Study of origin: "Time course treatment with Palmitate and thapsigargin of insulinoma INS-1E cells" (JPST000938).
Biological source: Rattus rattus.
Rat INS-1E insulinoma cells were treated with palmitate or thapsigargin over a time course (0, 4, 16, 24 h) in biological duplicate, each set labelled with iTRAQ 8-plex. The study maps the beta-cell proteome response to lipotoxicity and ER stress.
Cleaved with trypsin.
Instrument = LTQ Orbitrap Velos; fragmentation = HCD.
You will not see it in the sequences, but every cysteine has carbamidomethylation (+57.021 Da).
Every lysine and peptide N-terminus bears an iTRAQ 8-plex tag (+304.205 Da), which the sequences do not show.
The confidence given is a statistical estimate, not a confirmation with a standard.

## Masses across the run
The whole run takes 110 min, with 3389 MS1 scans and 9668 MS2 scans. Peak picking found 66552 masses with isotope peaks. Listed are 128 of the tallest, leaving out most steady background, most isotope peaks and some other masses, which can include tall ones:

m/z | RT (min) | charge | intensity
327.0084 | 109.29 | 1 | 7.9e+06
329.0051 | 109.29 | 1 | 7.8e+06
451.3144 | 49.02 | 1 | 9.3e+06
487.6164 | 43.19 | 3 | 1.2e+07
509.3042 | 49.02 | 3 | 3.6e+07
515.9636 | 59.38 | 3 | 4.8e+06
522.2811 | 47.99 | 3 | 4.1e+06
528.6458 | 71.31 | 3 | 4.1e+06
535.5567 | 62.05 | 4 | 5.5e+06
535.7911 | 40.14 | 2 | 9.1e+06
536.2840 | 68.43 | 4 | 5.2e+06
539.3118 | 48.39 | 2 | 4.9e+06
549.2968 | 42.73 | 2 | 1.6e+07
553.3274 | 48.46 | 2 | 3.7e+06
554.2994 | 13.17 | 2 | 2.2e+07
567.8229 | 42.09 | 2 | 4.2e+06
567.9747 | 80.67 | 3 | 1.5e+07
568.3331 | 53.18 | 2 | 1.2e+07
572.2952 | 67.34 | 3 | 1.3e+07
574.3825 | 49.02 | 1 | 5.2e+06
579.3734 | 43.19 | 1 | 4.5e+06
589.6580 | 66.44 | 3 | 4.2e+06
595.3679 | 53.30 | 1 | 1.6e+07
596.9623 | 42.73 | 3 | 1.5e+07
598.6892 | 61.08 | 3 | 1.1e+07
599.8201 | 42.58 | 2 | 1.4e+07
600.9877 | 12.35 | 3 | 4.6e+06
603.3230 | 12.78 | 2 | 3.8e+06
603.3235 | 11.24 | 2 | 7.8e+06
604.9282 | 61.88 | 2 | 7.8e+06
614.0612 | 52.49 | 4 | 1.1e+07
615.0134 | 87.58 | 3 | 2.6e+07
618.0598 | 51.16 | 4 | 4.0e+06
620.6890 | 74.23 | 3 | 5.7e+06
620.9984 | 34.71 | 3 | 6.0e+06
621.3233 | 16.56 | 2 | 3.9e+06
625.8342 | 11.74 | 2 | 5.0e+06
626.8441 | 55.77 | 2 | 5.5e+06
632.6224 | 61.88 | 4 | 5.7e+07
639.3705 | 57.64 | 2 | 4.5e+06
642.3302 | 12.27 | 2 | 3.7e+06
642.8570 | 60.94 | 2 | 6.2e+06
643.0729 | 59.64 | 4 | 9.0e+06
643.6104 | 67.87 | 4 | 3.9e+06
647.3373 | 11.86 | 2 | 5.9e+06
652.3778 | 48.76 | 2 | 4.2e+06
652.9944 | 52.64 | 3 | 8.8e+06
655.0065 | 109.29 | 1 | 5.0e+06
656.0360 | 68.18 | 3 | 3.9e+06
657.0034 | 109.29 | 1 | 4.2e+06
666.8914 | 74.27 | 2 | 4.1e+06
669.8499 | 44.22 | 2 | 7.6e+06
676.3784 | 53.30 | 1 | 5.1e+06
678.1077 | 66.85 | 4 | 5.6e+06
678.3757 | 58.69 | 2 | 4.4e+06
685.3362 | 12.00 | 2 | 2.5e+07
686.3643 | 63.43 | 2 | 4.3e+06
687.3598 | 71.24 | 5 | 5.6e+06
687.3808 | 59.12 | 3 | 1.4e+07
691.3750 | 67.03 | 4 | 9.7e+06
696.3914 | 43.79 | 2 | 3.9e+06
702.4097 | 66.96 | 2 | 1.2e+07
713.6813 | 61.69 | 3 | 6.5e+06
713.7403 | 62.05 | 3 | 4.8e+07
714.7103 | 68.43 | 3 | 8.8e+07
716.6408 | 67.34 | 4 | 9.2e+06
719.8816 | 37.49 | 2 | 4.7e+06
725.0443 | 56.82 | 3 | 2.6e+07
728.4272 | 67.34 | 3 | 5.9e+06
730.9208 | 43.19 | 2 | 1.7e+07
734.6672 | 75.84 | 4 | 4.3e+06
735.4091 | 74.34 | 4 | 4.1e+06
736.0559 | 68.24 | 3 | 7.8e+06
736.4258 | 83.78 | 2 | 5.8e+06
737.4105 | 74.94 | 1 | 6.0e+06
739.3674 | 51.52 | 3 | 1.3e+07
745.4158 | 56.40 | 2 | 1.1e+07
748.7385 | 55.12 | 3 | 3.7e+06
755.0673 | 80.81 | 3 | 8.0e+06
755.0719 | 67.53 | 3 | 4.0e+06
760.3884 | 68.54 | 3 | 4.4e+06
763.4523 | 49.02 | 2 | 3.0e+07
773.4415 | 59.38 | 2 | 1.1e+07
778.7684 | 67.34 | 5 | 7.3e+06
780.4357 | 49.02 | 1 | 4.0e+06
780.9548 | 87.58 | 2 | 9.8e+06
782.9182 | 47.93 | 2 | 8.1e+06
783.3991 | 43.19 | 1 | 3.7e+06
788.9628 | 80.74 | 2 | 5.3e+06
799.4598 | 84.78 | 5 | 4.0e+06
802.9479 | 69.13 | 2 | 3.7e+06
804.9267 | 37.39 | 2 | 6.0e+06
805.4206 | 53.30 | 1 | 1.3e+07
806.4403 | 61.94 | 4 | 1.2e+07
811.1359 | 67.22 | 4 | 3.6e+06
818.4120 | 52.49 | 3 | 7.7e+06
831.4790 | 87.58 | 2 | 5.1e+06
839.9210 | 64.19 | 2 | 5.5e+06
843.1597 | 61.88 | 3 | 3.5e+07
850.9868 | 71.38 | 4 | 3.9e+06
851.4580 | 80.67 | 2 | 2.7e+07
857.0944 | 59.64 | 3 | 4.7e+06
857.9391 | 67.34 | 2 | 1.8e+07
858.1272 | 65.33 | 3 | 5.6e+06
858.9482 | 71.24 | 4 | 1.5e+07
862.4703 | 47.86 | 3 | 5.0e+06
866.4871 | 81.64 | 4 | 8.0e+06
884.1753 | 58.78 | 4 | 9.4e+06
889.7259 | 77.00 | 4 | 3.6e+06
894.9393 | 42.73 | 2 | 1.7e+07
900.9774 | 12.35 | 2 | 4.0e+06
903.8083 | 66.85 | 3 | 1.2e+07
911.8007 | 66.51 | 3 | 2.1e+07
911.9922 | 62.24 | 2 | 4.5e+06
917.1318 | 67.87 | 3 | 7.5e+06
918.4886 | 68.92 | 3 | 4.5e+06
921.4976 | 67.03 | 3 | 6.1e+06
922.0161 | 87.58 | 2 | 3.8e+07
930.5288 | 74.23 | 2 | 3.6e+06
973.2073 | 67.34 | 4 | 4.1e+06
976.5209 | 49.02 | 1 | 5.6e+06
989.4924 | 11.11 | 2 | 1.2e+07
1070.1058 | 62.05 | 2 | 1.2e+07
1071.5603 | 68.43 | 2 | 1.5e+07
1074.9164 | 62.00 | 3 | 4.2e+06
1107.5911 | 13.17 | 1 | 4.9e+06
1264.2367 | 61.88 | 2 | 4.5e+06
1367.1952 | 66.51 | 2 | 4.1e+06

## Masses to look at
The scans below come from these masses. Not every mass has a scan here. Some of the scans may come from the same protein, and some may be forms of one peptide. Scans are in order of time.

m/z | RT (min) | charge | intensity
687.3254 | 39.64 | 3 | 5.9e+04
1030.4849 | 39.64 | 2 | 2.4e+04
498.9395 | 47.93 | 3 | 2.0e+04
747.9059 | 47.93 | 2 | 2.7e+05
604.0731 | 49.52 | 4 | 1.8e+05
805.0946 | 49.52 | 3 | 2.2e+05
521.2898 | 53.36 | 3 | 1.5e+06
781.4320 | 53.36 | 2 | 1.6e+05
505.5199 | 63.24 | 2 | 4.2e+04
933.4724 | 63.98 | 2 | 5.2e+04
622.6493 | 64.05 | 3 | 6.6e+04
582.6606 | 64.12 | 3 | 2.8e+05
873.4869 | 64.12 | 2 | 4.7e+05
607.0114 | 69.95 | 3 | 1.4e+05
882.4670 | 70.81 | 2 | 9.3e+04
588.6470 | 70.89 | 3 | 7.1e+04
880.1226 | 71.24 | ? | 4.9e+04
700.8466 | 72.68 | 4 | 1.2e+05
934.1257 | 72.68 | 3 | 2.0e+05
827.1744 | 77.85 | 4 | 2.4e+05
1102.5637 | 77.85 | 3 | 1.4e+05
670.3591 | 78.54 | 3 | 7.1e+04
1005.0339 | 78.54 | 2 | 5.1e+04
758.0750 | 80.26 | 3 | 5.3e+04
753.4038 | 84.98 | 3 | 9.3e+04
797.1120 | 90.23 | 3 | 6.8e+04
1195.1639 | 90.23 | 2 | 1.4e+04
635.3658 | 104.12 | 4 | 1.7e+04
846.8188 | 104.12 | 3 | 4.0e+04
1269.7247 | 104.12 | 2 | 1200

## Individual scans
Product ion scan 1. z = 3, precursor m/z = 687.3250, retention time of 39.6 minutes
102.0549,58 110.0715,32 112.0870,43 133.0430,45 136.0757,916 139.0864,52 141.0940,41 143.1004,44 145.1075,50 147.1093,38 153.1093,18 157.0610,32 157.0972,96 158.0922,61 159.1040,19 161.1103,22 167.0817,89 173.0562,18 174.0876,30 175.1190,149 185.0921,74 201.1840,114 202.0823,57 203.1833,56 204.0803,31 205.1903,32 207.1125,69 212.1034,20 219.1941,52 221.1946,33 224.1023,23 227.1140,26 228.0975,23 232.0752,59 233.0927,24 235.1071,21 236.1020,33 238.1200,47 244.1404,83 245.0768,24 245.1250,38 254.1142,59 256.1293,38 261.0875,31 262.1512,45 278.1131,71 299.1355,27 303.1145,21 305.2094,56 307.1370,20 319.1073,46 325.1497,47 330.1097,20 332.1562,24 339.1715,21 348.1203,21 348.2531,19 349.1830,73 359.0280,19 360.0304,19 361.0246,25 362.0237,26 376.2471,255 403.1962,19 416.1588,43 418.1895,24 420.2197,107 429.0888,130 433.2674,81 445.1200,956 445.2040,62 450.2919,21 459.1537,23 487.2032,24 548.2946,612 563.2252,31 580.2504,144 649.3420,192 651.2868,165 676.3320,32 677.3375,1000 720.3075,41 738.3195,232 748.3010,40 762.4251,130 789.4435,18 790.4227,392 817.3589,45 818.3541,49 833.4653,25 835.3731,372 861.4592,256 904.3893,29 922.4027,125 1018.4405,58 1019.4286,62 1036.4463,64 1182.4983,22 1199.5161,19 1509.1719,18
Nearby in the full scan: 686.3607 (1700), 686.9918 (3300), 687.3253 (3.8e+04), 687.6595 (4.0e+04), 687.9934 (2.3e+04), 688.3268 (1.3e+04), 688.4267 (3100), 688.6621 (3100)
Marked peaks: y1 = 175.12 | y2 = 262.15 | y3 = 349.18 | y4 = 420.22 | y5 = 580.25 | y6 = 651.29 | y7 = 738.32 | y8 = 835.37 | y8^2 = 418.19 | y9 = 922.40 | y10 = 1036.45 | y11 = 1199.52 | b1 = 376.25 | b2 = 433.27 | b3 = 548.29 | b4 = 677.34 | b5 = 790.42 | b6 = 861.46 | y1-NH3 = 158.09 | y2-H2O = 244.14 | y2-NH3 = 245.13 | y3-NH3 = 332.16 | y4-NH3 = 403.20 | y5-NH3 = 563.23 | y7-H2O = 720.31 | y8-H2O = 817.36 | y9-H2O = 904.39 | y10-H2O = 1018.44 | y10-NH3 = 1019.43 | a1 = 348.25 | a4 = 649.34 | a5 = 762.43 | a6 = 833.47 | int(SP-CO) = 157.10 | int(SP-H2O) = 167.08 | int(GD) = 173.06 | int(NS-CO) = 174.09 | int(SP) = 185.09 | int(NS) = 202.08 | int(AC-CO) = 204.08 | int(AY-CO) = 207.11 | int(AC) = 232.08 | int(AY) = 235.11 | int(PSA-H2O) = 238.12 | int(DE) = 245.08 | int(PSA) = 256.13 | int(YN) = 278.11 | int(NSP) = 299.14 | int(ACA) = 303.11 | int(SAC) = 319.11 | int(PSAC) = 416.16 | int(PSACA) = 487.20 | imm(E) = 102.05 | imm(R-NH3) = 112.09 | imm(C(cam)) = 133.04 | imm(Y) = 136.08 | intact tag = 305.21
Sequence: AGDELAYNSPSACASSR (confidence 0.99)
Source protein: CDK2-associated and cullin domain-containing protein 1 (Cacul1, Q5XI53, Rattus norvegicus)

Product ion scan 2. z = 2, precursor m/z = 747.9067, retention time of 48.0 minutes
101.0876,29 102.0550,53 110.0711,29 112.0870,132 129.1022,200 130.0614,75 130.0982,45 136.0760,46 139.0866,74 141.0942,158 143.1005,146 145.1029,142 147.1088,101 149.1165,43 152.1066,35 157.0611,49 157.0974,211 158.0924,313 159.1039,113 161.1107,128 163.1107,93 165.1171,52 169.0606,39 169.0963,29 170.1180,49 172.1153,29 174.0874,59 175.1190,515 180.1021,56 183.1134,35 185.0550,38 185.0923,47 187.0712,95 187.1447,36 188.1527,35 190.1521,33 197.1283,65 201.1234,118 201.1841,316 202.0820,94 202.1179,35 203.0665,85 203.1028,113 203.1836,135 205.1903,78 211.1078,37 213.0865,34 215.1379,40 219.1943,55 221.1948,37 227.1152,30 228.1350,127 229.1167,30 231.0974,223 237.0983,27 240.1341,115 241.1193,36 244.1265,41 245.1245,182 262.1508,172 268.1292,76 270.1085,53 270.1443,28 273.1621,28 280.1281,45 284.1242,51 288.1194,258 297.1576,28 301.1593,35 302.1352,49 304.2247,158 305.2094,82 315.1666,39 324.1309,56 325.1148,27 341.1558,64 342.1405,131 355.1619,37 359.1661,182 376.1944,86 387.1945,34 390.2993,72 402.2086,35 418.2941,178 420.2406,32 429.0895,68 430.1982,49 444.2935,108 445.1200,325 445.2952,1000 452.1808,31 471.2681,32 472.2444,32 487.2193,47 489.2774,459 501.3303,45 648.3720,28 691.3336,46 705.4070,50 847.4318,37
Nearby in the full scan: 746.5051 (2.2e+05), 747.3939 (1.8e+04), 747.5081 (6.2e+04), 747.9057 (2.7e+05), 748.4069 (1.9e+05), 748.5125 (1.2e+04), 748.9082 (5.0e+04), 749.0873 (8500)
Marked peaks: y1 = 175.12 | y2 = 262.15 | y3 = 376.19 | y4 = 489.28 | y6 = 691.33 | y8 = 847.43 | b1 = 418.29 | b4 = 705.41 | y1-NH3 = 158.09 | y2-NH3 = 245.12 | y3-NH3 = 359.17 | y4-H2O = 471.27 | y4-NH3 = 472.24 | y7-NH3^2 = 387.19 | b2-H2O = 501.33 | a1 = 390.30 | int(GVS) = 244.13 | int(TEG-H2O) = 270.11 | int(VSD-H2O) = 284.12 | int(TEG) = 288.12 | int(INS-H2O) = 297.16 | int(VSD) = 302.14 | int(INS) = 315.17 | int(SDIN) = 430.20 | imm(E) = 102.06 | imm(R-NH3) = 112.09 | intact tag = 305.21
Sequence: ITEGVSDINSR (confidence 0.99)
Source protein: UEV and lactate/malate dehyrogenase domains (Uevld, A0A8I6ALM7, Rattus norvegicus)

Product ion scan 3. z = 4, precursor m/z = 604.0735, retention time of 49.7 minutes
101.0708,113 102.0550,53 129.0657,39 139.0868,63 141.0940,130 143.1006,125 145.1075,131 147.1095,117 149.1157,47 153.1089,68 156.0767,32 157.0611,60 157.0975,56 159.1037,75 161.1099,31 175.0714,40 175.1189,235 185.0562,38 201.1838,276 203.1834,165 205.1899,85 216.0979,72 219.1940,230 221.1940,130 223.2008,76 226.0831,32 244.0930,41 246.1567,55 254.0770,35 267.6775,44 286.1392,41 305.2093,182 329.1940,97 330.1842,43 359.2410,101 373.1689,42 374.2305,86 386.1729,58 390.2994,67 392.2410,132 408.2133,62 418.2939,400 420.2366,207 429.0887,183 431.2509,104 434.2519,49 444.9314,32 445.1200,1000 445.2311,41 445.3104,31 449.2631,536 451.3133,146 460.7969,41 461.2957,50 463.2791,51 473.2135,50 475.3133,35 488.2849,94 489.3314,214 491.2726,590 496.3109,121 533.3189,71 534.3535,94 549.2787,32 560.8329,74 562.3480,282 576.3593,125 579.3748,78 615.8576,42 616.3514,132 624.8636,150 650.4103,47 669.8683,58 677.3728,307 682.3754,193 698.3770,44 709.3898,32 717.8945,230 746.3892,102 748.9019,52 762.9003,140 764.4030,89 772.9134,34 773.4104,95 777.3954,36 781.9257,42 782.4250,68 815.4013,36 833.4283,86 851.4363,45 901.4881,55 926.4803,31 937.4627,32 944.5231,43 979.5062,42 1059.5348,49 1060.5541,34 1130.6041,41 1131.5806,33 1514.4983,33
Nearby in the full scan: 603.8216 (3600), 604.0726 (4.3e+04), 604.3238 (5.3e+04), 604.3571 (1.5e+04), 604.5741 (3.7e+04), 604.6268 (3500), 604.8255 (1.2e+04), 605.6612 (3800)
Marked peaks: y1 = 175.12 | y2 = 246.16 | y3 = 359.24 | y4 = 488.28 | y5^2 = 460.80 | y6^2 = 496.31 | y7^2 = 560.83 | y7^3 = 374.23 | y8^2 = 624.86 | y9^2 = 682.38 | y10^2 = 717.89 | y11^2 = 781.93 | y14^2 = 926.48 | b1 = 392.24 | b2 = 449.26 | b3 = 562.35 | b4 = 677.37 | b5 = 764.40 | b6 = 851.44 | b7 = 979.51 | y8-H2O^2 = 615.86 | y8-NH3^2 = 616.35 | y10-NH3^2 = 709.39 | y11-H2O^2 = 772.91 | y11-NH3^2 = 773.41 | b2-H2O = 431.25 | b5-H2O = 746.39 | b6-H2O = 833.43 | a3 = 534.35 | int(GID) = 286.14 | int(GIDS) = 373.17 | imm(Q) = 101.07 | imm(E) = 102.06 | intact tag = 305.21 | y11^2 13C = 782.43
Sequence: SGIDSSQADQEAKELAR (confidence 0.99)
Source protein: Ubiquitin-conjugating enzyme E2, J1 (Ube2j1, A0A8I6A9S4, Rattus norvegicus)

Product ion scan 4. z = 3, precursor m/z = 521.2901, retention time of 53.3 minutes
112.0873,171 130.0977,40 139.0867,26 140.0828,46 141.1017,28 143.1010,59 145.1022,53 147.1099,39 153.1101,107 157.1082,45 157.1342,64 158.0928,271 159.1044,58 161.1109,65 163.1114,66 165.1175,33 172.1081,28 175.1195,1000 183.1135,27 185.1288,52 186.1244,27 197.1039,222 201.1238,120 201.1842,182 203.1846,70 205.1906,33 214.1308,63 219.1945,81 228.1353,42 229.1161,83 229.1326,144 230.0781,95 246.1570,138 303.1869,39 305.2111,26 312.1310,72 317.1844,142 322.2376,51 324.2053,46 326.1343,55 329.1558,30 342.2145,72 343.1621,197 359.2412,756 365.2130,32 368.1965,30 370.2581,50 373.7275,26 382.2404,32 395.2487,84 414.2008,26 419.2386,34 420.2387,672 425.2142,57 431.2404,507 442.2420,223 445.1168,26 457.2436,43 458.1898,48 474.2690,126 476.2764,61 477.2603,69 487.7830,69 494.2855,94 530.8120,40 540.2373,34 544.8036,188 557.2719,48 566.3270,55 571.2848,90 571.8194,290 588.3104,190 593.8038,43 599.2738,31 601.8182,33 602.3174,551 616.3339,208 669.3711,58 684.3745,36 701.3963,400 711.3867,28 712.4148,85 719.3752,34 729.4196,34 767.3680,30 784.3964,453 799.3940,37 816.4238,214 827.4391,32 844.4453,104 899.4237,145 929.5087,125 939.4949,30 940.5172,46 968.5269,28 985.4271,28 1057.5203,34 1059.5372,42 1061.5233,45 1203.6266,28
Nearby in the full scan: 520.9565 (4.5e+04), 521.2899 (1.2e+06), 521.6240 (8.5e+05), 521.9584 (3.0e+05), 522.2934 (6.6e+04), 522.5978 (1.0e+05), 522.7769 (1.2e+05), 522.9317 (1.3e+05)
Marked peaks: y1 = 175.12 | y2 = 246.16 | y3 = 359.24 | y4 = 474.27 | y5 = 588.31 | y6 = 701.40 | y7 = 816.42 | y8 = 929.51 | y10^2 = 571.82 | b1 = 420.24 | b2 = 477.26 | b3^2 = 317.18 | b4^2 = 373.73 | b5^2 = 431.24 | b6^2 = 487.78 | b7^2 = 544.80 | b8 = 1203.63 | b8^2 = 602.32 | y1-H2O = 157.11 | y1-NH3 = 158.09 | y2-NH3 = 229.13 | y3-NH3 = 342.21 | y4-NH3 = 457.24 | y5-NH3 = 571.28 | y6-NH3 = 684.37 | y7-NH3 = 799.39 | b3-NH3 = 616.33 | b4-NH3 = 729.42 | b4-NH3^2 = 365.21 | b5-NH3 = 844.45 | b8-NH3^2 = 593.80 | int(LA-CO) = 157.13 | int(LA) = 185.13 | int(LD-CO) = 201.12 | int(GR) = 214.13 | int(LN) = 228.14 | int(LD) = 229.12 | int(ND) = 230.08 | int(DLN) = 343.16 | int(NDLA) = 414.20 | int(GRLD) = 442.24 | int(DLND) = 458.19 | imm(R-NH3) = 112.09 | intact tag = 305.21
Sequence: DGRLDLNDLAR (confidence 0.99)
Source protein: Secretagogin (Scgn, Q6R556, Rattus norvegicus)

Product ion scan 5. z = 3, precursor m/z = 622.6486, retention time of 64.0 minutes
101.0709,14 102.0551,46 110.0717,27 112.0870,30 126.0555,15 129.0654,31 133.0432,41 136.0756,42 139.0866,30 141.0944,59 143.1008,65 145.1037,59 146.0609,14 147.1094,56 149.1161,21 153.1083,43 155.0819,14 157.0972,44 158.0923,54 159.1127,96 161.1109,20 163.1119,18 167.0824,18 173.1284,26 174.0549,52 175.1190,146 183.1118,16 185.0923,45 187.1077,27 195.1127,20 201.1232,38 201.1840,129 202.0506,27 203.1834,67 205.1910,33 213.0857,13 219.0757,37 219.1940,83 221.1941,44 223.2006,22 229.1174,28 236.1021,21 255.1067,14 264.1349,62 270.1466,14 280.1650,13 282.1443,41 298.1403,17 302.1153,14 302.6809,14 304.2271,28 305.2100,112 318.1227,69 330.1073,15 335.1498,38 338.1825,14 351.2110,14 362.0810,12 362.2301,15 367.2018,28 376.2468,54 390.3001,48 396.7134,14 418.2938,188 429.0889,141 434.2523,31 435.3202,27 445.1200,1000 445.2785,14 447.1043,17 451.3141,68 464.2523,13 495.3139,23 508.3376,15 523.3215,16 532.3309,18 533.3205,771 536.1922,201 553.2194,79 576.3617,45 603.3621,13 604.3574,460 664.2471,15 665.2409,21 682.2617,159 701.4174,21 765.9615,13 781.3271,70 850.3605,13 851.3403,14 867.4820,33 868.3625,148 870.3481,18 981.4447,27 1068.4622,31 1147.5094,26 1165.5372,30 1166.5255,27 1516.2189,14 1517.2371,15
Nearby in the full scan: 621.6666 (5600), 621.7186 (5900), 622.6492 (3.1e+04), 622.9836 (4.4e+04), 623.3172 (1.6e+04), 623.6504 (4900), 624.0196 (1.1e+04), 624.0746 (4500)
Marked peaks: y1 = 175.12 | y2 = 335.15 | y3 = 553.22 | y4 = 682.26 | y5 = 781.33 | y6 = 868.36 | y7 = 981.44 | y8 = 1068.46 | y9 = 1165.54 | b1 = 418.29 | b2 = 533.32 | b3 = 604.36 | b4 = 701.42 | y1-NH3 = 158.09 | y2-NH3 = 318.12 | y3-NH3 = 536.19 | y4-H2O = 664.25 | y4-NH3 = 665.24 | y6-H2O = 850.36 | y6-NH3 = 851.34 | y9-H2O = 1147.51 | b6-H2O = 867.48 | a1 = 390.30 | a3 = 576.36 | int(PS-CO) = 157.10 | int(SV-CO) = 159.11 | int(PS-H2O) = 167.08 | int(SI-CO) = 173.13 | int(SI-H2O) = 183.11 | int(PS) = 185.09 | int(SV) = 187.11 | int(PP) = 195.11 | int(SI) = 201.12 | int(VE) = 229.12 | int(PPS-H2O) = 264.13 | int(PPS) = 282.14 | imm(E) = 102.06 | imm(R-NH3) = 112.09 | imm(C(cam)) = 133.04 | intact tag = 305.21 | y9 13C = 1166.53
Sequence: IDAPPSISVEW[Dioxidation]CR (confidence 0.90)
Source protein: RCG23015, isoform CRA_a (rCG_23015, A6KRC4, Rattus norvegicus)

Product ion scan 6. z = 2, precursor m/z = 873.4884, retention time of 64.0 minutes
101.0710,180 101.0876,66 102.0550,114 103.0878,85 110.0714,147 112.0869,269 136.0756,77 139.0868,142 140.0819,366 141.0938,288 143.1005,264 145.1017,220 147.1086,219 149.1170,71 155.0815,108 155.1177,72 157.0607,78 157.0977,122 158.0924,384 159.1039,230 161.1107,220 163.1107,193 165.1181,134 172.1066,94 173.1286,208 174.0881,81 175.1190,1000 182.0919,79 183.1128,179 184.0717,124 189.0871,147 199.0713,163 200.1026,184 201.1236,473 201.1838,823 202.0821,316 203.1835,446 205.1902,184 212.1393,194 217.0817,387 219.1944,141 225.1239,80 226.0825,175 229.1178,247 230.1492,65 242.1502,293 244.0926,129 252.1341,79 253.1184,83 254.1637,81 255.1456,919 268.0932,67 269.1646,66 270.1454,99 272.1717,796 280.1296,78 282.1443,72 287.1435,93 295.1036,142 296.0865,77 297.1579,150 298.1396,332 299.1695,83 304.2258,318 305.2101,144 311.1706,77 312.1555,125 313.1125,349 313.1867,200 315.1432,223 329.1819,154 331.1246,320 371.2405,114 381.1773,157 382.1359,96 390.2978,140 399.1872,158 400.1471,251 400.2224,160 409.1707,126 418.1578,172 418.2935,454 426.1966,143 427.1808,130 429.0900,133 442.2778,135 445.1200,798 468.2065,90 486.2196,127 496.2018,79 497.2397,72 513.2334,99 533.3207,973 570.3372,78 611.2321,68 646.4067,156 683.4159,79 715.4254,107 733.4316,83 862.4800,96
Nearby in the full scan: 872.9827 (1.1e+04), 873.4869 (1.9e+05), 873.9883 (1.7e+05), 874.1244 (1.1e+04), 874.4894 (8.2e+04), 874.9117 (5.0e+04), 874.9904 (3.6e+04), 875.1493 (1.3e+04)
Marked peaks: y1 = 175.12 | y2 = 272.17 | y3 = 371.24 | y4 = 442.28 | y5 = 570.34 | y6 = 683.42 | b1 = 418.29 | b2 = 533.32 | b3 = 646.41 | b4 = 733.43 | b5 = 862.48 | y1-NH3 = 158.09 | y2-H2O = 254.16 | y2-NH3 = 255.15 | b4-H2O = 715.43 | a1 = 390.30 | int(QAV) = 299.17 | int(SLQ-H2O) = 311.17 | int(SEN-H2O) = 313.11 | int(LQA) = 313.19 | int(SLQ) = 329.18 | int(SEN) = 331.12 | int(SLQA) = 400.22 | int(SENS) = 418.16 | imm(Q) = 101.07 | imm(E) = 102.06 | imm(R-NH3) = 112.09 | intact tag = 305.21
Sequence: LDLSENSLQAVPR (confidence 0.99)
Source protein: Slit homolog 1 protein (Slit1, O88279, Rattus norvegicus)

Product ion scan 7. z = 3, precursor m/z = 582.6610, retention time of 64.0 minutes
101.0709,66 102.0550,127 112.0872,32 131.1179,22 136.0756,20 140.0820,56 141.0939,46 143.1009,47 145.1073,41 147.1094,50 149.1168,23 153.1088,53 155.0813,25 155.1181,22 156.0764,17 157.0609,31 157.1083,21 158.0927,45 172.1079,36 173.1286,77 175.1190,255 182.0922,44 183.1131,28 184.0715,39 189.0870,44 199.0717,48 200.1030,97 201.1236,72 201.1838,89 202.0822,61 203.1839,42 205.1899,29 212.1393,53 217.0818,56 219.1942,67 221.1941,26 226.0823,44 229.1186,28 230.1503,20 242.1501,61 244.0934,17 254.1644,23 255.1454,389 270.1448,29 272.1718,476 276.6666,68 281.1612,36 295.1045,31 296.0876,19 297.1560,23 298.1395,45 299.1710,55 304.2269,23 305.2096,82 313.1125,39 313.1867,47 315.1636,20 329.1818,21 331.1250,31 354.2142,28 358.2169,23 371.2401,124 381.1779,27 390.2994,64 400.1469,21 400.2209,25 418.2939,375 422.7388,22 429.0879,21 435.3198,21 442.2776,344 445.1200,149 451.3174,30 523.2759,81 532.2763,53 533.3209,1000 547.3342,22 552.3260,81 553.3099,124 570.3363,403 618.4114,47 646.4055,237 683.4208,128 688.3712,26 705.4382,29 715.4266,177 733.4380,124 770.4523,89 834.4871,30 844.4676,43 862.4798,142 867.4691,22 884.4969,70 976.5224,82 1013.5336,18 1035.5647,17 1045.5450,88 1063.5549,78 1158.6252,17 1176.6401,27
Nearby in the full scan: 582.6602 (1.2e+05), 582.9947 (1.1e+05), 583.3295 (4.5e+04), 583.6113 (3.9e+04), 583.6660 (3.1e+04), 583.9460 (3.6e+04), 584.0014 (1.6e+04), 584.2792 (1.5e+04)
The same neutral mass as scan 6, in a different charge state and at about the same time. Recurring here: that scan's b4, b5, y1, y2, y3, y4, y5 and y6.
Marked peaks: y1 = 175.12 | y2 = 272.17 | y3 = 371.24 | y4 = 442.28 | y5 = 570.34 | y6 = 683.42 | y7 = 770.45 | y8 = 884.50 | y9 = 1013.53 | b1 = 418.29 | b2 = 533.32 | b3 = 646.41 | b4 = 733.44 | b5 = 862.48 | b6 = 976.52 | b7 = 1063.55 | b8 = 1176.64 | y1-H2O = 157.11 | y1-NH3 = 158.09 | y2-H2O = 254.16 | y2-NH3 = 255.15 | y3-NH3 = 354.21 | y5-NH3 = 553.31 | y8-NH3 = 867.47 | b4-H2O = 715.43 | b5-H2O = 844.47 | b7-H2O = 1045.55 | b8-H2O = 1158.63 | a1 = 390.30 | a3 = 618.41 | a4 = 705.44 | a5 = 834.49 | a7 = 1035.56 | int(QA-CO) = 172.11 | int(LS-CO) = 173.13 | int(LS-H2O) = 183.11 | int(NS-H2O) = 184.07 | int(SE-CO) = 189.09 | int(SE-H2O) = 199.07 | int(QA) = 200.10 | int(LS) = 201.12 | int(NS) = 202.08 | int(SE) = 217.08 | int(EN-H2O) = 226.08 | int(DL) = 229.12 | int(LQ) = 242.15 | int(EN) = 244.09 | int(NSL-H2O) = 297.16 | int(QAV) = 299.17 | int(SEN-H2O) = 313.11 | int(LQA) = 313.19 | int(NSL) = 315.16 | int(SLQ) = 329.18 | int(SEN) = 331.13 | int(SLQA) = 400.22 | imm(Q) = 101.07 | imm(E) = 102.06 | imm(R-NH3) = 112.09 | intact tag = 305.21
Sequence: LDLSENSLQAVPR (confidence 0.99)
Source protein: Slit homolog 1 protein (Slit1, O88279, Rattus norvegicus)

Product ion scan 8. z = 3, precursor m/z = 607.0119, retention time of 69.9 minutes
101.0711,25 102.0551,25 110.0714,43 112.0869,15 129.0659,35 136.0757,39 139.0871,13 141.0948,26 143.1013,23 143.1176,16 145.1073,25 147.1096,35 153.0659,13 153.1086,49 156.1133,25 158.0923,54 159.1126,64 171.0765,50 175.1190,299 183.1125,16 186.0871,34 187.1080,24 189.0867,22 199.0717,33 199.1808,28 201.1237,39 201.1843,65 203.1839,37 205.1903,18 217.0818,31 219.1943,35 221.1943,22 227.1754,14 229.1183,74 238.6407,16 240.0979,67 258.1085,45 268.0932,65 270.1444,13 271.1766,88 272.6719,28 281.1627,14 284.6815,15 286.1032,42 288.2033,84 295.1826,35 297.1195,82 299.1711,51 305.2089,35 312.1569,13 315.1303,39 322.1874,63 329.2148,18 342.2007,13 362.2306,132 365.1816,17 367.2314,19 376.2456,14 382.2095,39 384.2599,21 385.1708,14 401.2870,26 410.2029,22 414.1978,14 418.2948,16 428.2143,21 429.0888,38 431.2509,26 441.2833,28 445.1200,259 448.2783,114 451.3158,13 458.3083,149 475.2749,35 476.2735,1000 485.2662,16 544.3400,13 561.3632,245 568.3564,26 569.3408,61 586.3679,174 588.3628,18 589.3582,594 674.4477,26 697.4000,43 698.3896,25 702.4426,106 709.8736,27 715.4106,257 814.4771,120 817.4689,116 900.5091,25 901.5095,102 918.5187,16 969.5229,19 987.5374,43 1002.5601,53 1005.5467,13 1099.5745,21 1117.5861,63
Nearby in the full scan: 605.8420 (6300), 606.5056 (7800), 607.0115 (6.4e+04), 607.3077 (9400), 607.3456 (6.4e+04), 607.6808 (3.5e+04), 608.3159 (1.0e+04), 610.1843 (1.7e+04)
Marked peaks: y1 = 175.12 | y2 = 288.20 | y3 = 401.29 | y4 = 458.31 | y5 = 586.37 | y6 = 715.41 | y7 = 814.48 | y8 = 901.51 | y9 = 1002.56 | y10 = 1117.59 | b1 = 362.23 | b2 = 476.27 | b3 = 589.36 | b4 = 702.44 | b5 = 817.47 | b6 = 918.52 | b7 = 1005.55 | y1-NH3 = 158.09 | y2-NH3 = 271.18 | y3-NH3 = 384.26 | y4-NH3 = 441.28 | y5-NH3 = 569.34 | y6-H2O = 697.40 | y6-NH3 = 698.39 | y10-H2O = 1099.57 | b6-H2O = 900.51 | b7-H2O = 987.54 | a2 = 448.28 | a3 = 561.36 | a4 = 674.45 | int(SV-CO) = 159.11 | int(TS-H2O) = 171.08 | int(QG) = 186.09 | int(SV) = 187.11 | int(TS) = 189.09 | int(DT-H2O) = 199.07 | int(LL-CO) = 199.18 | int(LD-CO) = 201.12 | int(DT) = 217.08 | int(LL) = 227.18 | int(LD) = 229.12 | int(EQ-H2O) = 240.10 | int(EQ) = 258.11 | int(EQG-H2O) = 297.12 | int(QGL) = 299.17 | int(EQG) = 315.13 | int(LLD) = 342.20 | int(VEQG) = 414.20 | int(EQGL) = 428.21 | imm(Q) = 101.07 | imm(E) = 102.06 | imm(R-NH3) = 112.09 | intact tag = 305.21
Sequence: GNLLDTSVEQGLIR (confidence 0.99)
Source protein: BBSome complex member BBS2 (Bbs2, Q99MH9, Rattus norvegicus)

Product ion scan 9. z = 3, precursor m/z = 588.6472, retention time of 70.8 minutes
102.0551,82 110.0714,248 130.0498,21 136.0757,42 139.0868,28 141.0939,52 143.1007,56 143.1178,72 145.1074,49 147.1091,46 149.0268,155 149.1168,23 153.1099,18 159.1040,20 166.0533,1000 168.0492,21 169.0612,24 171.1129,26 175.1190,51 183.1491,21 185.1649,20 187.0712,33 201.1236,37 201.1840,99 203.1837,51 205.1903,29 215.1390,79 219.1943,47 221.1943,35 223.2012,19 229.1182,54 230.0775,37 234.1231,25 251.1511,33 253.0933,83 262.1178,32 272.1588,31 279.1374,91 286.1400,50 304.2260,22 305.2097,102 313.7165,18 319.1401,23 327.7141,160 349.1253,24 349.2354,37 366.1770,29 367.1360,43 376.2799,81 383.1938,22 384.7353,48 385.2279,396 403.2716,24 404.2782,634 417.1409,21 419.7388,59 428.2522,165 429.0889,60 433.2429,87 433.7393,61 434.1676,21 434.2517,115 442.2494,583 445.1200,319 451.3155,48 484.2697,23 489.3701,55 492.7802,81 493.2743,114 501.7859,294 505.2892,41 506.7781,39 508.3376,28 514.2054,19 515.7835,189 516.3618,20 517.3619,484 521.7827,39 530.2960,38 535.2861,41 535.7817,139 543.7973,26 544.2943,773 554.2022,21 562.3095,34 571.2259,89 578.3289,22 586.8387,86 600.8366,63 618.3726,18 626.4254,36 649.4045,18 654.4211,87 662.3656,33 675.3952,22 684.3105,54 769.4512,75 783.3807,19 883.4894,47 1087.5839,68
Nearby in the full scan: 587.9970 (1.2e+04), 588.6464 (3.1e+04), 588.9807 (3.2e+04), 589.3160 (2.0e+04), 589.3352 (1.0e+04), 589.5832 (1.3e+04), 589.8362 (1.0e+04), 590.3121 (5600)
Marked peaks: y1 = 166.05 | y2 = 279.14 | b1 = 404.28 | b2 = 517.36 | b3 = 654.42 | b3^2 = 327.71 | b4 = 769.45 | b4^2 = 385.23 | b5 = 883.49 | b5^2 = 442.25 | b6^2 = 515.78 | b7 = 1087.58 | b7^2 = 544.29 | b8^2 = 600.84 | y2-CH4SO = 215.14 | y3-CH4SO = 272.16 | b5-H2O^2 = 433.24 | b5-NH3^2 = 433.74 | b6-H2O^2 = 506.78 | b7-H2O^2 = 535.29 | b7-NH3^2 = 535.78 | a1 = 376.28 | a2 = 489.37 | a3 = 626.43 | int(GI-CO) = 143.12 | int(EG-H2O) = 169.06 | int(GI) = 171.11 | int(EG) = 187.07 | int(VE-CO) = 201.12 | int(VE) = 229.12 | int(DN) = 230.08 | int(NF-CO) = 234.12 | int(IH) = 251.15 | int(HD) = 253.09 | int(NF) = 262.12 | int(VEG) = 286.14 | int(NFG) = 319.14 | int(IHD) = 366.18 | int(HDN) = 367.14 | int(DNFG) = 434.17 | int(HDNF) = 514.21 | imm(E) = 102.06 | imm(H) = 110.07 | intact tag = 305.21
Sequence: VIHDNFGIVEGLM[Oxidation] (confidence 0.99)
Source protein: Glyceraldehyde-3-phosphate dehydrogenase (Gapdh, P04797, Rattus norvegicus)

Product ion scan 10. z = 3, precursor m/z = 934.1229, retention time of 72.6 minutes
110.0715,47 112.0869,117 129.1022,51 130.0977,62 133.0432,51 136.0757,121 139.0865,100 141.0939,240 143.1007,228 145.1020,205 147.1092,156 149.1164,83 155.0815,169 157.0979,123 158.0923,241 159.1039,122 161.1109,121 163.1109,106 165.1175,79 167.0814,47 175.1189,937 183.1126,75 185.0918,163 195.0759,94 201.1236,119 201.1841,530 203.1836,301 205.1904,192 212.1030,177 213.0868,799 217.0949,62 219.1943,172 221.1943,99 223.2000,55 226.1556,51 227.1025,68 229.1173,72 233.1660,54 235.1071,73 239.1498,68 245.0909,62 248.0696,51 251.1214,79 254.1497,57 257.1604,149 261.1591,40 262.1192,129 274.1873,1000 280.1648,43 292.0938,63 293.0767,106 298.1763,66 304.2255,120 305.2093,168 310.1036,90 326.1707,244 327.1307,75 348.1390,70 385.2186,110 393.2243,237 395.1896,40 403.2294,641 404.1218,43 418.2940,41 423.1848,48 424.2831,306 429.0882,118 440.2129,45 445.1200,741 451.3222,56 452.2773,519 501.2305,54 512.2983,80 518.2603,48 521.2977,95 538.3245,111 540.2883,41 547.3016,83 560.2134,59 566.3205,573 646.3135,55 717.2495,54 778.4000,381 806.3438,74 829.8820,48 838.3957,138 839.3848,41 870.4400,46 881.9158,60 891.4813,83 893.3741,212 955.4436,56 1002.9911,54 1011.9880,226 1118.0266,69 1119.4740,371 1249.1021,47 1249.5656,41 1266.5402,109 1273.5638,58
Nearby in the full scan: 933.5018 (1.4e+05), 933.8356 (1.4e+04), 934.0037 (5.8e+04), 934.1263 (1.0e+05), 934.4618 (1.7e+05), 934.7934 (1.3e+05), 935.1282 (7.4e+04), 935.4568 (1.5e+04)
Marked peaks: y1 = 175.12 | y2 = 274.19 | y3 = 403.23 | y4 = 518.26 | y5 = 646.31 | y6 = 806.34 | y7 = 893.37 | y9 = 1119.47 | y10 = 1266.54 | y14^2 = 838.40 | y15^2 = 881.92 | y16^2 = 955.44 | y17^2 = 1011.99 | y19^2 = 1118.03 | b1 = 452.28 | b2 = 566.32 | b4 = 778.40 | b5 = 891.48 | y1-NH3 = 158.09 | y2-NH3 = 257.16 | y3-H2O = 385.22 | y4-NH3 = 501.23 | y4-NH3^2 = 251.12 | y14-NH3^2 = 829.88 | y17-H2O^2 = 1002.99 | a1 = 424.28 | a2 = 538.32 | int(GV-CO) = 129.10 | int(PG) = 155.08 | int(GV) = 157.10 | int(SP-H2O) = 167.08 | int(SP) = 185.09 | int(DI-CO) = 201.12 | int(NP) = 212.10 | int(PD) = 213.09 | int(FS-H2O) = 217.09 | int(PE) = 227.10 | int(DI) = 229.12 | int(IF-CO) = 233.17 | int(FS) = 235.11 | int(SC) = 248.07 | int(PGV) = 254.15 | int(IF) = 261.16 | int(PDI) = 326.17 | int(NPD) = 327.13 | int(CQD) = 404.12 | int(NPDI) = 440.21 | int(PESCQD) = 717.25 | imm(R-NH3) = 112.09 | imm(C(cam)) = 133.04 | intact tag = 305.21
Sequence: FNPDIFSPGVRFPESCQDEVR (confidence 0.99)
Source protein: Clustered mitochondria protein homolog (Cluh, A0A0U1RRV5, Rattus norvegicus)

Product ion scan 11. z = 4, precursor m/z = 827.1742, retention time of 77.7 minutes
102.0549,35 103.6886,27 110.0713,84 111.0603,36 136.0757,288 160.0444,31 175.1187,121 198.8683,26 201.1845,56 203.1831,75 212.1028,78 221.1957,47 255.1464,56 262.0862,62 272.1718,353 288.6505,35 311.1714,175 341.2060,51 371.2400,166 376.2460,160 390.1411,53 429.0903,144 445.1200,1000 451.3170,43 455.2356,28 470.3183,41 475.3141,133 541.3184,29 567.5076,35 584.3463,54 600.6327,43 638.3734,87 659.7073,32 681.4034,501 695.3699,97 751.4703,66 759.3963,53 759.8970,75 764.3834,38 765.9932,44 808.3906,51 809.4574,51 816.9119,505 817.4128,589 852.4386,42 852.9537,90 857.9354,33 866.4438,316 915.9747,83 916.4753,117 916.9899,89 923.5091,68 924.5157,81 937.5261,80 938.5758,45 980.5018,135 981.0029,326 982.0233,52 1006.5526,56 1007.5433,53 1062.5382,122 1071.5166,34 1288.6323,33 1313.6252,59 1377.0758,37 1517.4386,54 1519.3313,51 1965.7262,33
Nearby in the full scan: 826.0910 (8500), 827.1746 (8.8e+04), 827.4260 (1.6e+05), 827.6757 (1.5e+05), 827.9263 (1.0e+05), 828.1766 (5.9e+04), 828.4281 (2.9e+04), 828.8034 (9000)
Marked peaks: y1 = 175.12 | y2 = 272.17 | y3 = 371.24 | y5 = 584.35 | y6 = 681.40 | y6^2 = 341.21 | y7 = 809.46 | y8 = 923.51 | b1 = 376.25 | b2 = 475.31 | b3 = 638.37 | b4 = 751.47 | b6 = 937.53 | b10^2 = 695.37 | b11^2 = 759.40 | b12^2 = 816.91 | b13^2 = 866.44 | b14^2 = 915.97 | b15^2 = 980.50 | y2-NH3 = 255.15 | y9-CH4SO = 1006.55 | b12-NH3^2 = 808.39 | b13-NH3^2 = 857.94 | int(PN) = 212.10 | int(M[Oxidation]N) = 262.09 | int(PNV) = 311.17 | int(M[Oxidation]NQ) = 390.14 | imm(E) = 102.05 | imm(H) = 110.07 | imm(Y) = 136.08 | b11^2 13C = 759.90 | b12^2 13C = 817.41 | b14^2 13C = 916.48 | b14^2 13C2 = 916.99 | y9-CH4SO 13C = 1007.54
Sequence: AVYLGELSHDQDVVEYIM[Oxidation]NQPNVVPR (confidence 0.99)
Source protein: UDP-glucose:glycoprotein glucosyltransferase 1 (Uggt1, Q9JLA3, Rattus norvegicus)

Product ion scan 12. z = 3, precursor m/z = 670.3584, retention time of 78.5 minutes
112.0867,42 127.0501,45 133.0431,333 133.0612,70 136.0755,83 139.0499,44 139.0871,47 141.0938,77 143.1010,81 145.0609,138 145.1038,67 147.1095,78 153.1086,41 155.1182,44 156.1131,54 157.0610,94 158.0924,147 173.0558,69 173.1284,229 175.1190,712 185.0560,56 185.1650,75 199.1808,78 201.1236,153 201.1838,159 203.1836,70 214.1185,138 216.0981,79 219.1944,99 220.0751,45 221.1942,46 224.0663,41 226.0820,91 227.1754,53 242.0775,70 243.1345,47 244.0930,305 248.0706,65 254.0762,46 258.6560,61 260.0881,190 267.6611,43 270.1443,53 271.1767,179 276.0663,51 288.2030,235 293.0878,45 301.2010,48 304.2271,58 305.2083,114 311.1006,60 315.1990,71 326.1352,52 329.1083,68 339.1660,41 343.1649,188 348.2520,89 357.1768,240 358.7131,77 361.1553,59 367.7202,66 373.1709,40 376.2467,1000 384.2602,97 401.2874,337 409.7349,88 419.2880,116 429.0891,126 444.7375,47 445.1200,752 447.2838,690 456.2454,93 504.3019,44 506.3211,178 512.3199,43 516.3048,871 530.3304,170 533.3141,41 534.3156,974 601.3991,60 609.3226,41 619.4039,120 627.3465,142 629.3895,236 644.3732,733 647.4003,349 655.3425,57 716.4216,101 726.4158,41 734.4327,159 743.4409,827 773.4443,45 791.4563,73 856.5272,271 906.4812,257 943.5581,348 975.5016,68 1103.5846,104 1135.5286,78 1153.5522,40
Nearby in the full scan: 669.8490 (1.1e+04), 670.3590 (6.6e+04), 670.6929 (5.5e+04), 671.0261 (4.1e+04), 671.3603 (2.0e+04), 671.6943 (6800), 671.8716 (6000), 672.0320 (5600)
Marked peaks: y1 = 175.12 | y2 = 288.20 | y3 = 401.29 | y4 = 530.33 | y5 = 644.37 | y6 = 743.44 | y7 = 856.53 | y8 = 943.56 | y9 = 1103.58 | b1 = 376.25 | b2 = 447.28 | b3 = 534.32 | b4 = 647.40 | b5 = 734.43 | b6 = 791.46 | b7 = 906.48 | b9 = 1153.55 | y1-NH3 = 158.09 | y2-NH3 = 271.18 | y3-NH3 = 384.26 | y4-H2O = 512.32 | y5-NH3 = 627.35 | y6-NH3 = 726.42 | b3-H2O = 516.30 | b4-H2O = 629.39 | b5-H2O = 716.42 | b6-H2O = 773.44 | b9-H2O = 1135.53 | a1 = 348.25 | a2 = 419.29 | a3 = 506.32 | a4 = 619.40 | int(SG-H2O) = 127.05 | int(SG) = 145.06 | int(GD) = 173.06 | int(SL-CO) = 173.13 | int(LL-CO) = 199.18 | int(SL) = 201.12 | int(VN) = 214.12 | int(NE-CO) = 216.10 | int(CS-CO) = 220.08 | int(NE-H2O) = 226.08 | int(LL) = 227.18 | int(SGD-H2O) = 242.08 | int(EL) = 243.13 | int(NE) = 244.09 | int(CS) = 248.07 | int(SGD) = 260.09 | int(DC) = 276.07 | int(NEL-H2O) = 339.17 | int(VNE) = 343.16 | int(NEL) = 357.18 | int(CSL) = 361.16 | int(LSGD) = 373.17 | int(LVNE) = 456.25 | imm(R-NH3) = 112.09 | imm(C(cam)) = 133.04 | intact tag = 305.21
Sequence: AASLSGDCSLVNELLR (confidence 0.99)
Source protein: Mitochondrial inner membrane protease ATP23 (Atp23, M0R4I7, Rattus norvegicus)

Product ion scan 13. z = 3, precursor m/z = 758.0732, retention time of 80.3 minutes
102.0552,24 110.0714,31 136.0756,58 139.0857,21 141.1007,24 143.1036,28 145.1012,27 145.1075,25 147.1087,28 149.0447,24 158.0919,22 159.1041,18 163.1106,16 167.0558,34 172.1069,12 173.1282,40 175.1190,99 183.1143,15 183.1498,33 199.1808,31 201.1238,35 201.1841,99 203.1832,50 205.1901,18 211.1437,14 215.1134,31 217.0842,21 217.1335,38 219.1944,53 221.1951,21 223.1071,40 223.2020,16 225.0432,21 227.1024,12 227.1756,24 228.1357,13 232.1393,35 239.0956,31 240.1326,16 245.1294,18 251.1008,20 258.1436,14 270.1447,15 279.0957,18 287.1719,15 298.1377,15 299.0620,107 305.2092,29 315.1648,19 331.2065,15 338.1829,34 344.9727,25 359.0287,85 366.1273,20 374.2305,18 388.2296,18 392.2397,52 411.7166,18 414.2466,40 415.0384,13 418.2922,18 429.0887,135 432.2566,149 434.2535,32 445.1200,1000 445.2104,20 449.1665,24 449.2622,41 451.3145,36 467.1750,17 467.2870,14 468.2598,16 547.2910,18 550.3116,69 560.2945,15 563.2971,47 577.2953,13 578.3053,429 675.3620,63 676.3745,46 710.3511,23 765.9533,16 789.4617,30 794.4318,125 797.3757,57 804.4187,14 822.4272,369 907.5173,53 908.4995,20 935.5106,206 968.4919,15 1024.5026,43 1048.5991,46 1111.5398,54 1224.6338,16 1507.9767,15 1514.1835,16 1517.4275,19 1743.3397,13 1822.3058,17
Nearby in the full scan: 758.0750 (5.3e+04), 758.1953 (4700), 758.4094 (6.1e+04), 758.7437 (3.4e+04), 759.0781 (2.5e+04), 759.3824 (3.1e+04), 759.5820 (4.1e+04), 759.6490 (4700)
Marked peaks: y1 = 175.12 | y2 = 232.14 | y3 = 331.21 | y4 = 432.26 | y5 = 547.29 | y6 = 710.35 | y7 = 797.38 | y10 = 1024.50 | y11 = 1111.54 | y12 = 1224.63 | b1 = 392.24 | b2 = 449.26 | b3 = 578.31 | b4 = 675.36 | b5 = 822.43 | b6 = 935.51 | b7 = 1048.60 | y1-NH3 = 158.09 | y2-NH3 = 215.11 | y4-H2O = 414.25 | b3-H2O = 560.29 | b5-H2O = 804.42 | a3 = 550.31 | a5 = 794.43 | a6 = 907.52 | int(GGL) = 228.14 | int(LSG-H2O) = 240.13 | int(LSG) = 258.14 | int(LSGG) = 315.16 | int(SYD) = 366.13 | int(SYDT) = 467.18 | imm(E) = 102.06 | imm(Y) = 136.08 | intact tag = 305.21 | b4 13C = 676.37
Sequence: SGEPFIILSGGLSYDTVGR (confidence 0.99)
Source protein: Syntaxin-binding protein 5 (Stxbp5, Q9WU70, Rattus norvegicus)

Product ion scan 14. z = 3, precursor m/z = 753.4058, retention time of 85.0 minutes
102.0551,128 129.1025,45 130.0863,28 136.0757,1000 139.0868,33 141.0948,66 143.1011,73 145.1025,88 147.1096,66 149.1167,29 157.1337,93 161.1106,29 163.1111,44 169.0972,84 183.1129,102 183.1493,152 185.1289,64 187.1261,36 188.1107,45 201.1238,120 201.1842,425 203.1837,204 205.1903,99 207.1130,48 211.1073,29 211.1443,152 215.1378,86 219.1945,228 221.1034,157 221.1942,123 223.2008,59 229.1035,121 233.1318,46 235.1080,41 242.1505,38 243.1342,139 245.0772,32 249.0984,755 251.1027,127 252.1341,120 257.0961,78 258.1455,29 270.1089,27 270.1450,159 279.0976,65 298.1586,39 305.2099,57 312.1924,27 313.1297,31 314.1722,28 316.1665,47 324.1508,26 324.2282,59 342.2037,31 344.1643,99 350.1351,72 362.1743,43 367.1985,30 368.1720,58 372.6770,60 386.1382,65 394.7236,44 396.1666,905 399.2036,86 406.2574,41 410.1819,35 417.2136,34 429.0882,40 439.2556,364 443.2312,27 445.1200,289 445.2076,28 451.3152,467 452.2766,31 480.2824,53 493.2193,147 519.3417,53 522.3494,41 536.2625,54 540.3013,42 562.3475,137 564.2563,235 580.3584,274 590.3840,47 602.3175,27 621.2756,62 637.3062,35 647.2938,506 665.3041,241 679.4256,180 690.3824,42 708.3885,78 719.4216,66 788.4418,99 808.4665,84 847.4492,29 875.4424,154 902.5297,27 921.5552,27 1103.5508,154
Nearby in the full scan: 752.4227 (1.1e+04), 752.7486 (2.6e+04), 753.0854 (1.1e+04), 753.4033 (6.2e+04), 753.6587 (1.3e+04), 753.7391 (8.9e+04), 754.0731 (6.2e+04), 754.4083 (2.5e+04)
Marked peaks: none
Sequence: none found

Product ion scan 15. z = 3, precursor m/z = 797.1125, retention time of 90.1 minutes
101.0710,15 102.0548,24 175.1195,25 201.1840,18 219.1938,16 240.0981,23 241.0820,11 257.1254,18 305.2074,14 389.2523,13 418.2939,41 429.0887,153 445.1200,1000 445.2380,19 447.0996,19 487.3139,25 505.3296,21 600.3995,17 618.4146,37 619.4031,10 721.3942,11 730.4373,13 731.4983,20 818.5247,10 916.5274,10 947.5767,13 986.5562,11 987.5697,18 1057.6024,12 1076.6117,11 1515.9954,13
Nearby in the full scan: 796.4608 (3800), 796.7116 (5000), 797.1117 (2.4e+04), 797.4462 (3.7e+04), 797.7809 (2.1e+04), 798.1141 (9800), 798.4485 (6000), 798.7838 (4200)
Marked peaks: y1 = 175.12 | y3 = 389.25 | y6 = 730.44 | y9 = 986.56 | y10 = 1057.60 | b1 = 418.29 | b2 = 505.33 | b3 = 618.41 | b4 = 731.50 | b5 = 818.52 | b6 = 947.58 | b7 = 1076.61 | b2-H2O = 487.31 | b3-H2O = 600.40 | imm(Q) = 101.07 | imm(E) = 102.05
Sequence: LSLLSEEQQAANALVETIR (confidence 0.99)
Source protein: RCG23015, isoform CRA_a (rCG_23015, A6KRC4, Rattus norvegicus)

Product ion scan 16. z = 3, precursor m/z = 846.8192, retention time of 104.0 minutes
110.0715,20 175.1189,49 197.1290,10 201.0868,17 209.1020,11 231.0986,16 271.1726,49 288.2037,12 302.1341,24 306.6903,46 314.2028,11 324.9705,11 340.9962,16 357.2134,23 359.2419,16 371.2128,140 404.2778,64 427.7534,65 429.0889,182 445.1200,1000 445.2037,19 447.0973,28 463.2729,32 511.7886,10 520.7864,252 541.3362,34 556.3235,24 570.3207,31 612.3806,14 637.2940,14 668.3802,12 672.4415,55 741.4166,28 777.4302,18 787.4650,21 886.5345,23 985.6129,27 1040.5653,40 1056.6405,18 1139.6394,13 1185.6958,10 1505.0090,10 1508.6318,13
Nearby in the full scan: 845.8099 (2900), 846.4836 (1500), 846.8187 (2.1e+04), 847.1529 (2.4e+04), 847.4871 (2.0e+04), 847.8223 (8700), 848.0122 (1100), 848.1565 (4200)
Marked peaks: y1 = 175.12 | y2 = 288.20 | y3 = 359.24 | y6 = 672.44 | y7 = 787.47 | y8 = 886.53 | y9 = 985.61 | y10 = 1056.64 | y11 = 1185.70 | b1 = 404.28 | b2 = 541.34 | b2^2 = 271.17 | b3 = 612.38 | b3^2 = 306.69 | b4 = 741.42 | b4^2 = 371.21 | b5^2 = 427.75 | b6^2 = 463.27 | b7 = 1040.57 | b7^2 = 520.79 | b8 = 1139.64 | b8^2 = 570.32 | b12^2 = 777.43 | b7-H2O^2 = 511.79 | b10-H2O^2 = 668.38 | int(AE) = 201.09 | int(HA) = 209.10 | int(TE) = 231.10 | int(TEA) = 302.13 | int(VLT) = 314.20 | imm(H) = 110.07
Sequence: VHAELADVLTEAVVDSILAIR (confidence 0.99)
Source protein: T-complex protein 1 subunit zeta (Cct6a, F7ELS2, Rattus norvegicus)

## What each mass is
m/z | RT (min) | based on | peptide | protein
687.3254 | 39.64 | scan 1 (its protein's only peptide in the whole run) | AGDELAYNSPSACASSR | Cacul1 (rests on one peptide)
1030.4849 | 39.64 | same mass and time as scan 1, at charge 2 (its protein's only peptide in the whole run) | AGDELAYNSPSACASSR | Cacul1 (rests on one peptide)
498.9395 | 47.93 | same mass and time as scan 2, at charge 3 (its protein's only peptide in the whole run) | ITEGVSDINSR | Uevld (rests on one peptide)
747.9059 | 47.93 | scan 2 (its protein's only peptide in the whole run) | ITEGVSDINSR | Uevld (rests on one peptide)
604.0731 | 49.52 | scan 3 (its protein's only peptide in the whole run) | SGIDSSQADQEAKELAR | Ube2j1 (rests on one peptide)
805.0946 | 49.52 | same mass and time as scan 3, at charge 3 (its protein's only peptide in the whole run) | SGIDSSQADQEAKELAR | Ube2j1 (rests on one peptide)
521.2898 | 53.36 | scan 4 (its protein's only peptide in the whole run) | DGRLDLNDLAR | Scgn (rests on one peptide)
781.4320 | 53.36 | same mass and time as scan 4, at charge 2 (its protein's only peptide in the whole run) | DGRLDLNDLAR | Scgn (rests on one peptide)
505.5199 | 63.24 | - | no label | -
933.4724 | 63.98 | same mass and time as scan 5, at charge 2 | IDAPPSISVEW[Dioxidation]CR | RCG23015, isoform CRA_a (A6KRC4)
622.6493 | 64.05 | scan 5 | IDAPPSISVEW[Dioxidation]CR | RCG23015, isoform CRA_a (A6KRC4)
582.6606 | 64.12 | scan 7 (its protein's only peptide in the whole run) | LDLSENSLQAVPR | Slit1 (rests on one peptide)
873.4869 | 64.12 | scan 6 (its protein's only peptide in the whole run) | LDLSENSLQAVPR | Slit1 (rests on one peptide)
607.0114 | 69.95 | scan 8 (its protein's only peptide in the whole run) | GNLLDTSVEQGLIR | Bbs2 (rests on one peptide)
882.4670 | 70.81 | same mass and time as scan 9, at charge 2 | VIHDNFGIVEGLM[Oxidation] | Gapdh
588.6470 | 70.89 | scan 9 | VIHDNFGIVEGLM[Oxidation] | Gapdh
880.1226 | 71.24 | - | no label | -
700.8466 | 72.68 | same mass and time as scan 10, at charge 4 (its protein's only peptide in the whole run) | FNPDIFSPGVRFPESCQDEVR | Cluh (rests on one peptide)
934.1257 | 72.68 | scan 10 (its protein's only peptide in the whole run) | FNPDIFSPGVRFPESCQDEVR | Cluh (rests on one peptide)
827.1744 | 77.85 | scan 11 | AVYLGELSHDQDVVEYIM[Oxidation]NQPNVVPR | Uggt1
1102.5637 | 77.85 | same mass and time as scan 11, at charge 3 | AVYLGELSHDQDVVEYIM[Oxidation]NQPNVVPR | Uggt1
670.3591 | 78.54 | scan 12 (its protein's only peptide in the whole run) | AASLSGDCSLVNELLR | Atp23 (rests on one peptide)
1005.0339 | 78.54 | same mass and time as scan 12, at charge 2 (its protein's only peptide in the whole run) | AASLSGDCSLVNELLR | Atp23 (rests on one peptide)
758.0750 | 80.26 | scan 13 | SGEPFIILSGGLSYDTVGR | Stxbp5
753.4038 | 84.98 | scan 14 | no label | -
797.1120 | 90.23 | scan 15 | LSLLSEEQQAANALVETIR | RCG23015, isoform CRA_a (A6KRC4)
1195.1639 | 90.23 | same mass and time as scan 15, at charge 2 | LSLLSEEQQAANALVETIR | RCG23015, isoform CRA_a (A6KRC4)
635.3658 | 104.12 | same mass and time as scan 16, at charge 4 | VHAELADVLTEAVVDSILAIR | Cct6a
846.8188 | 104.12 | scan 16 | VHAELADVLTEAVVDSILAIR | Cct6a
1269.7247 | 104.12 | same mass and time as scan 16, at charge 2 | VHAELADVLTEAVVDSILAIR | Cct6a

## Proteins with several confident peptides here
- Scans 5 and 15: 2 peptides of RCG23015, isoform CRA_a (rCG_23015, A6KRC4, Rattus norvegicus). These scans cover residues 872-890 and 963-975 of its 983 residues.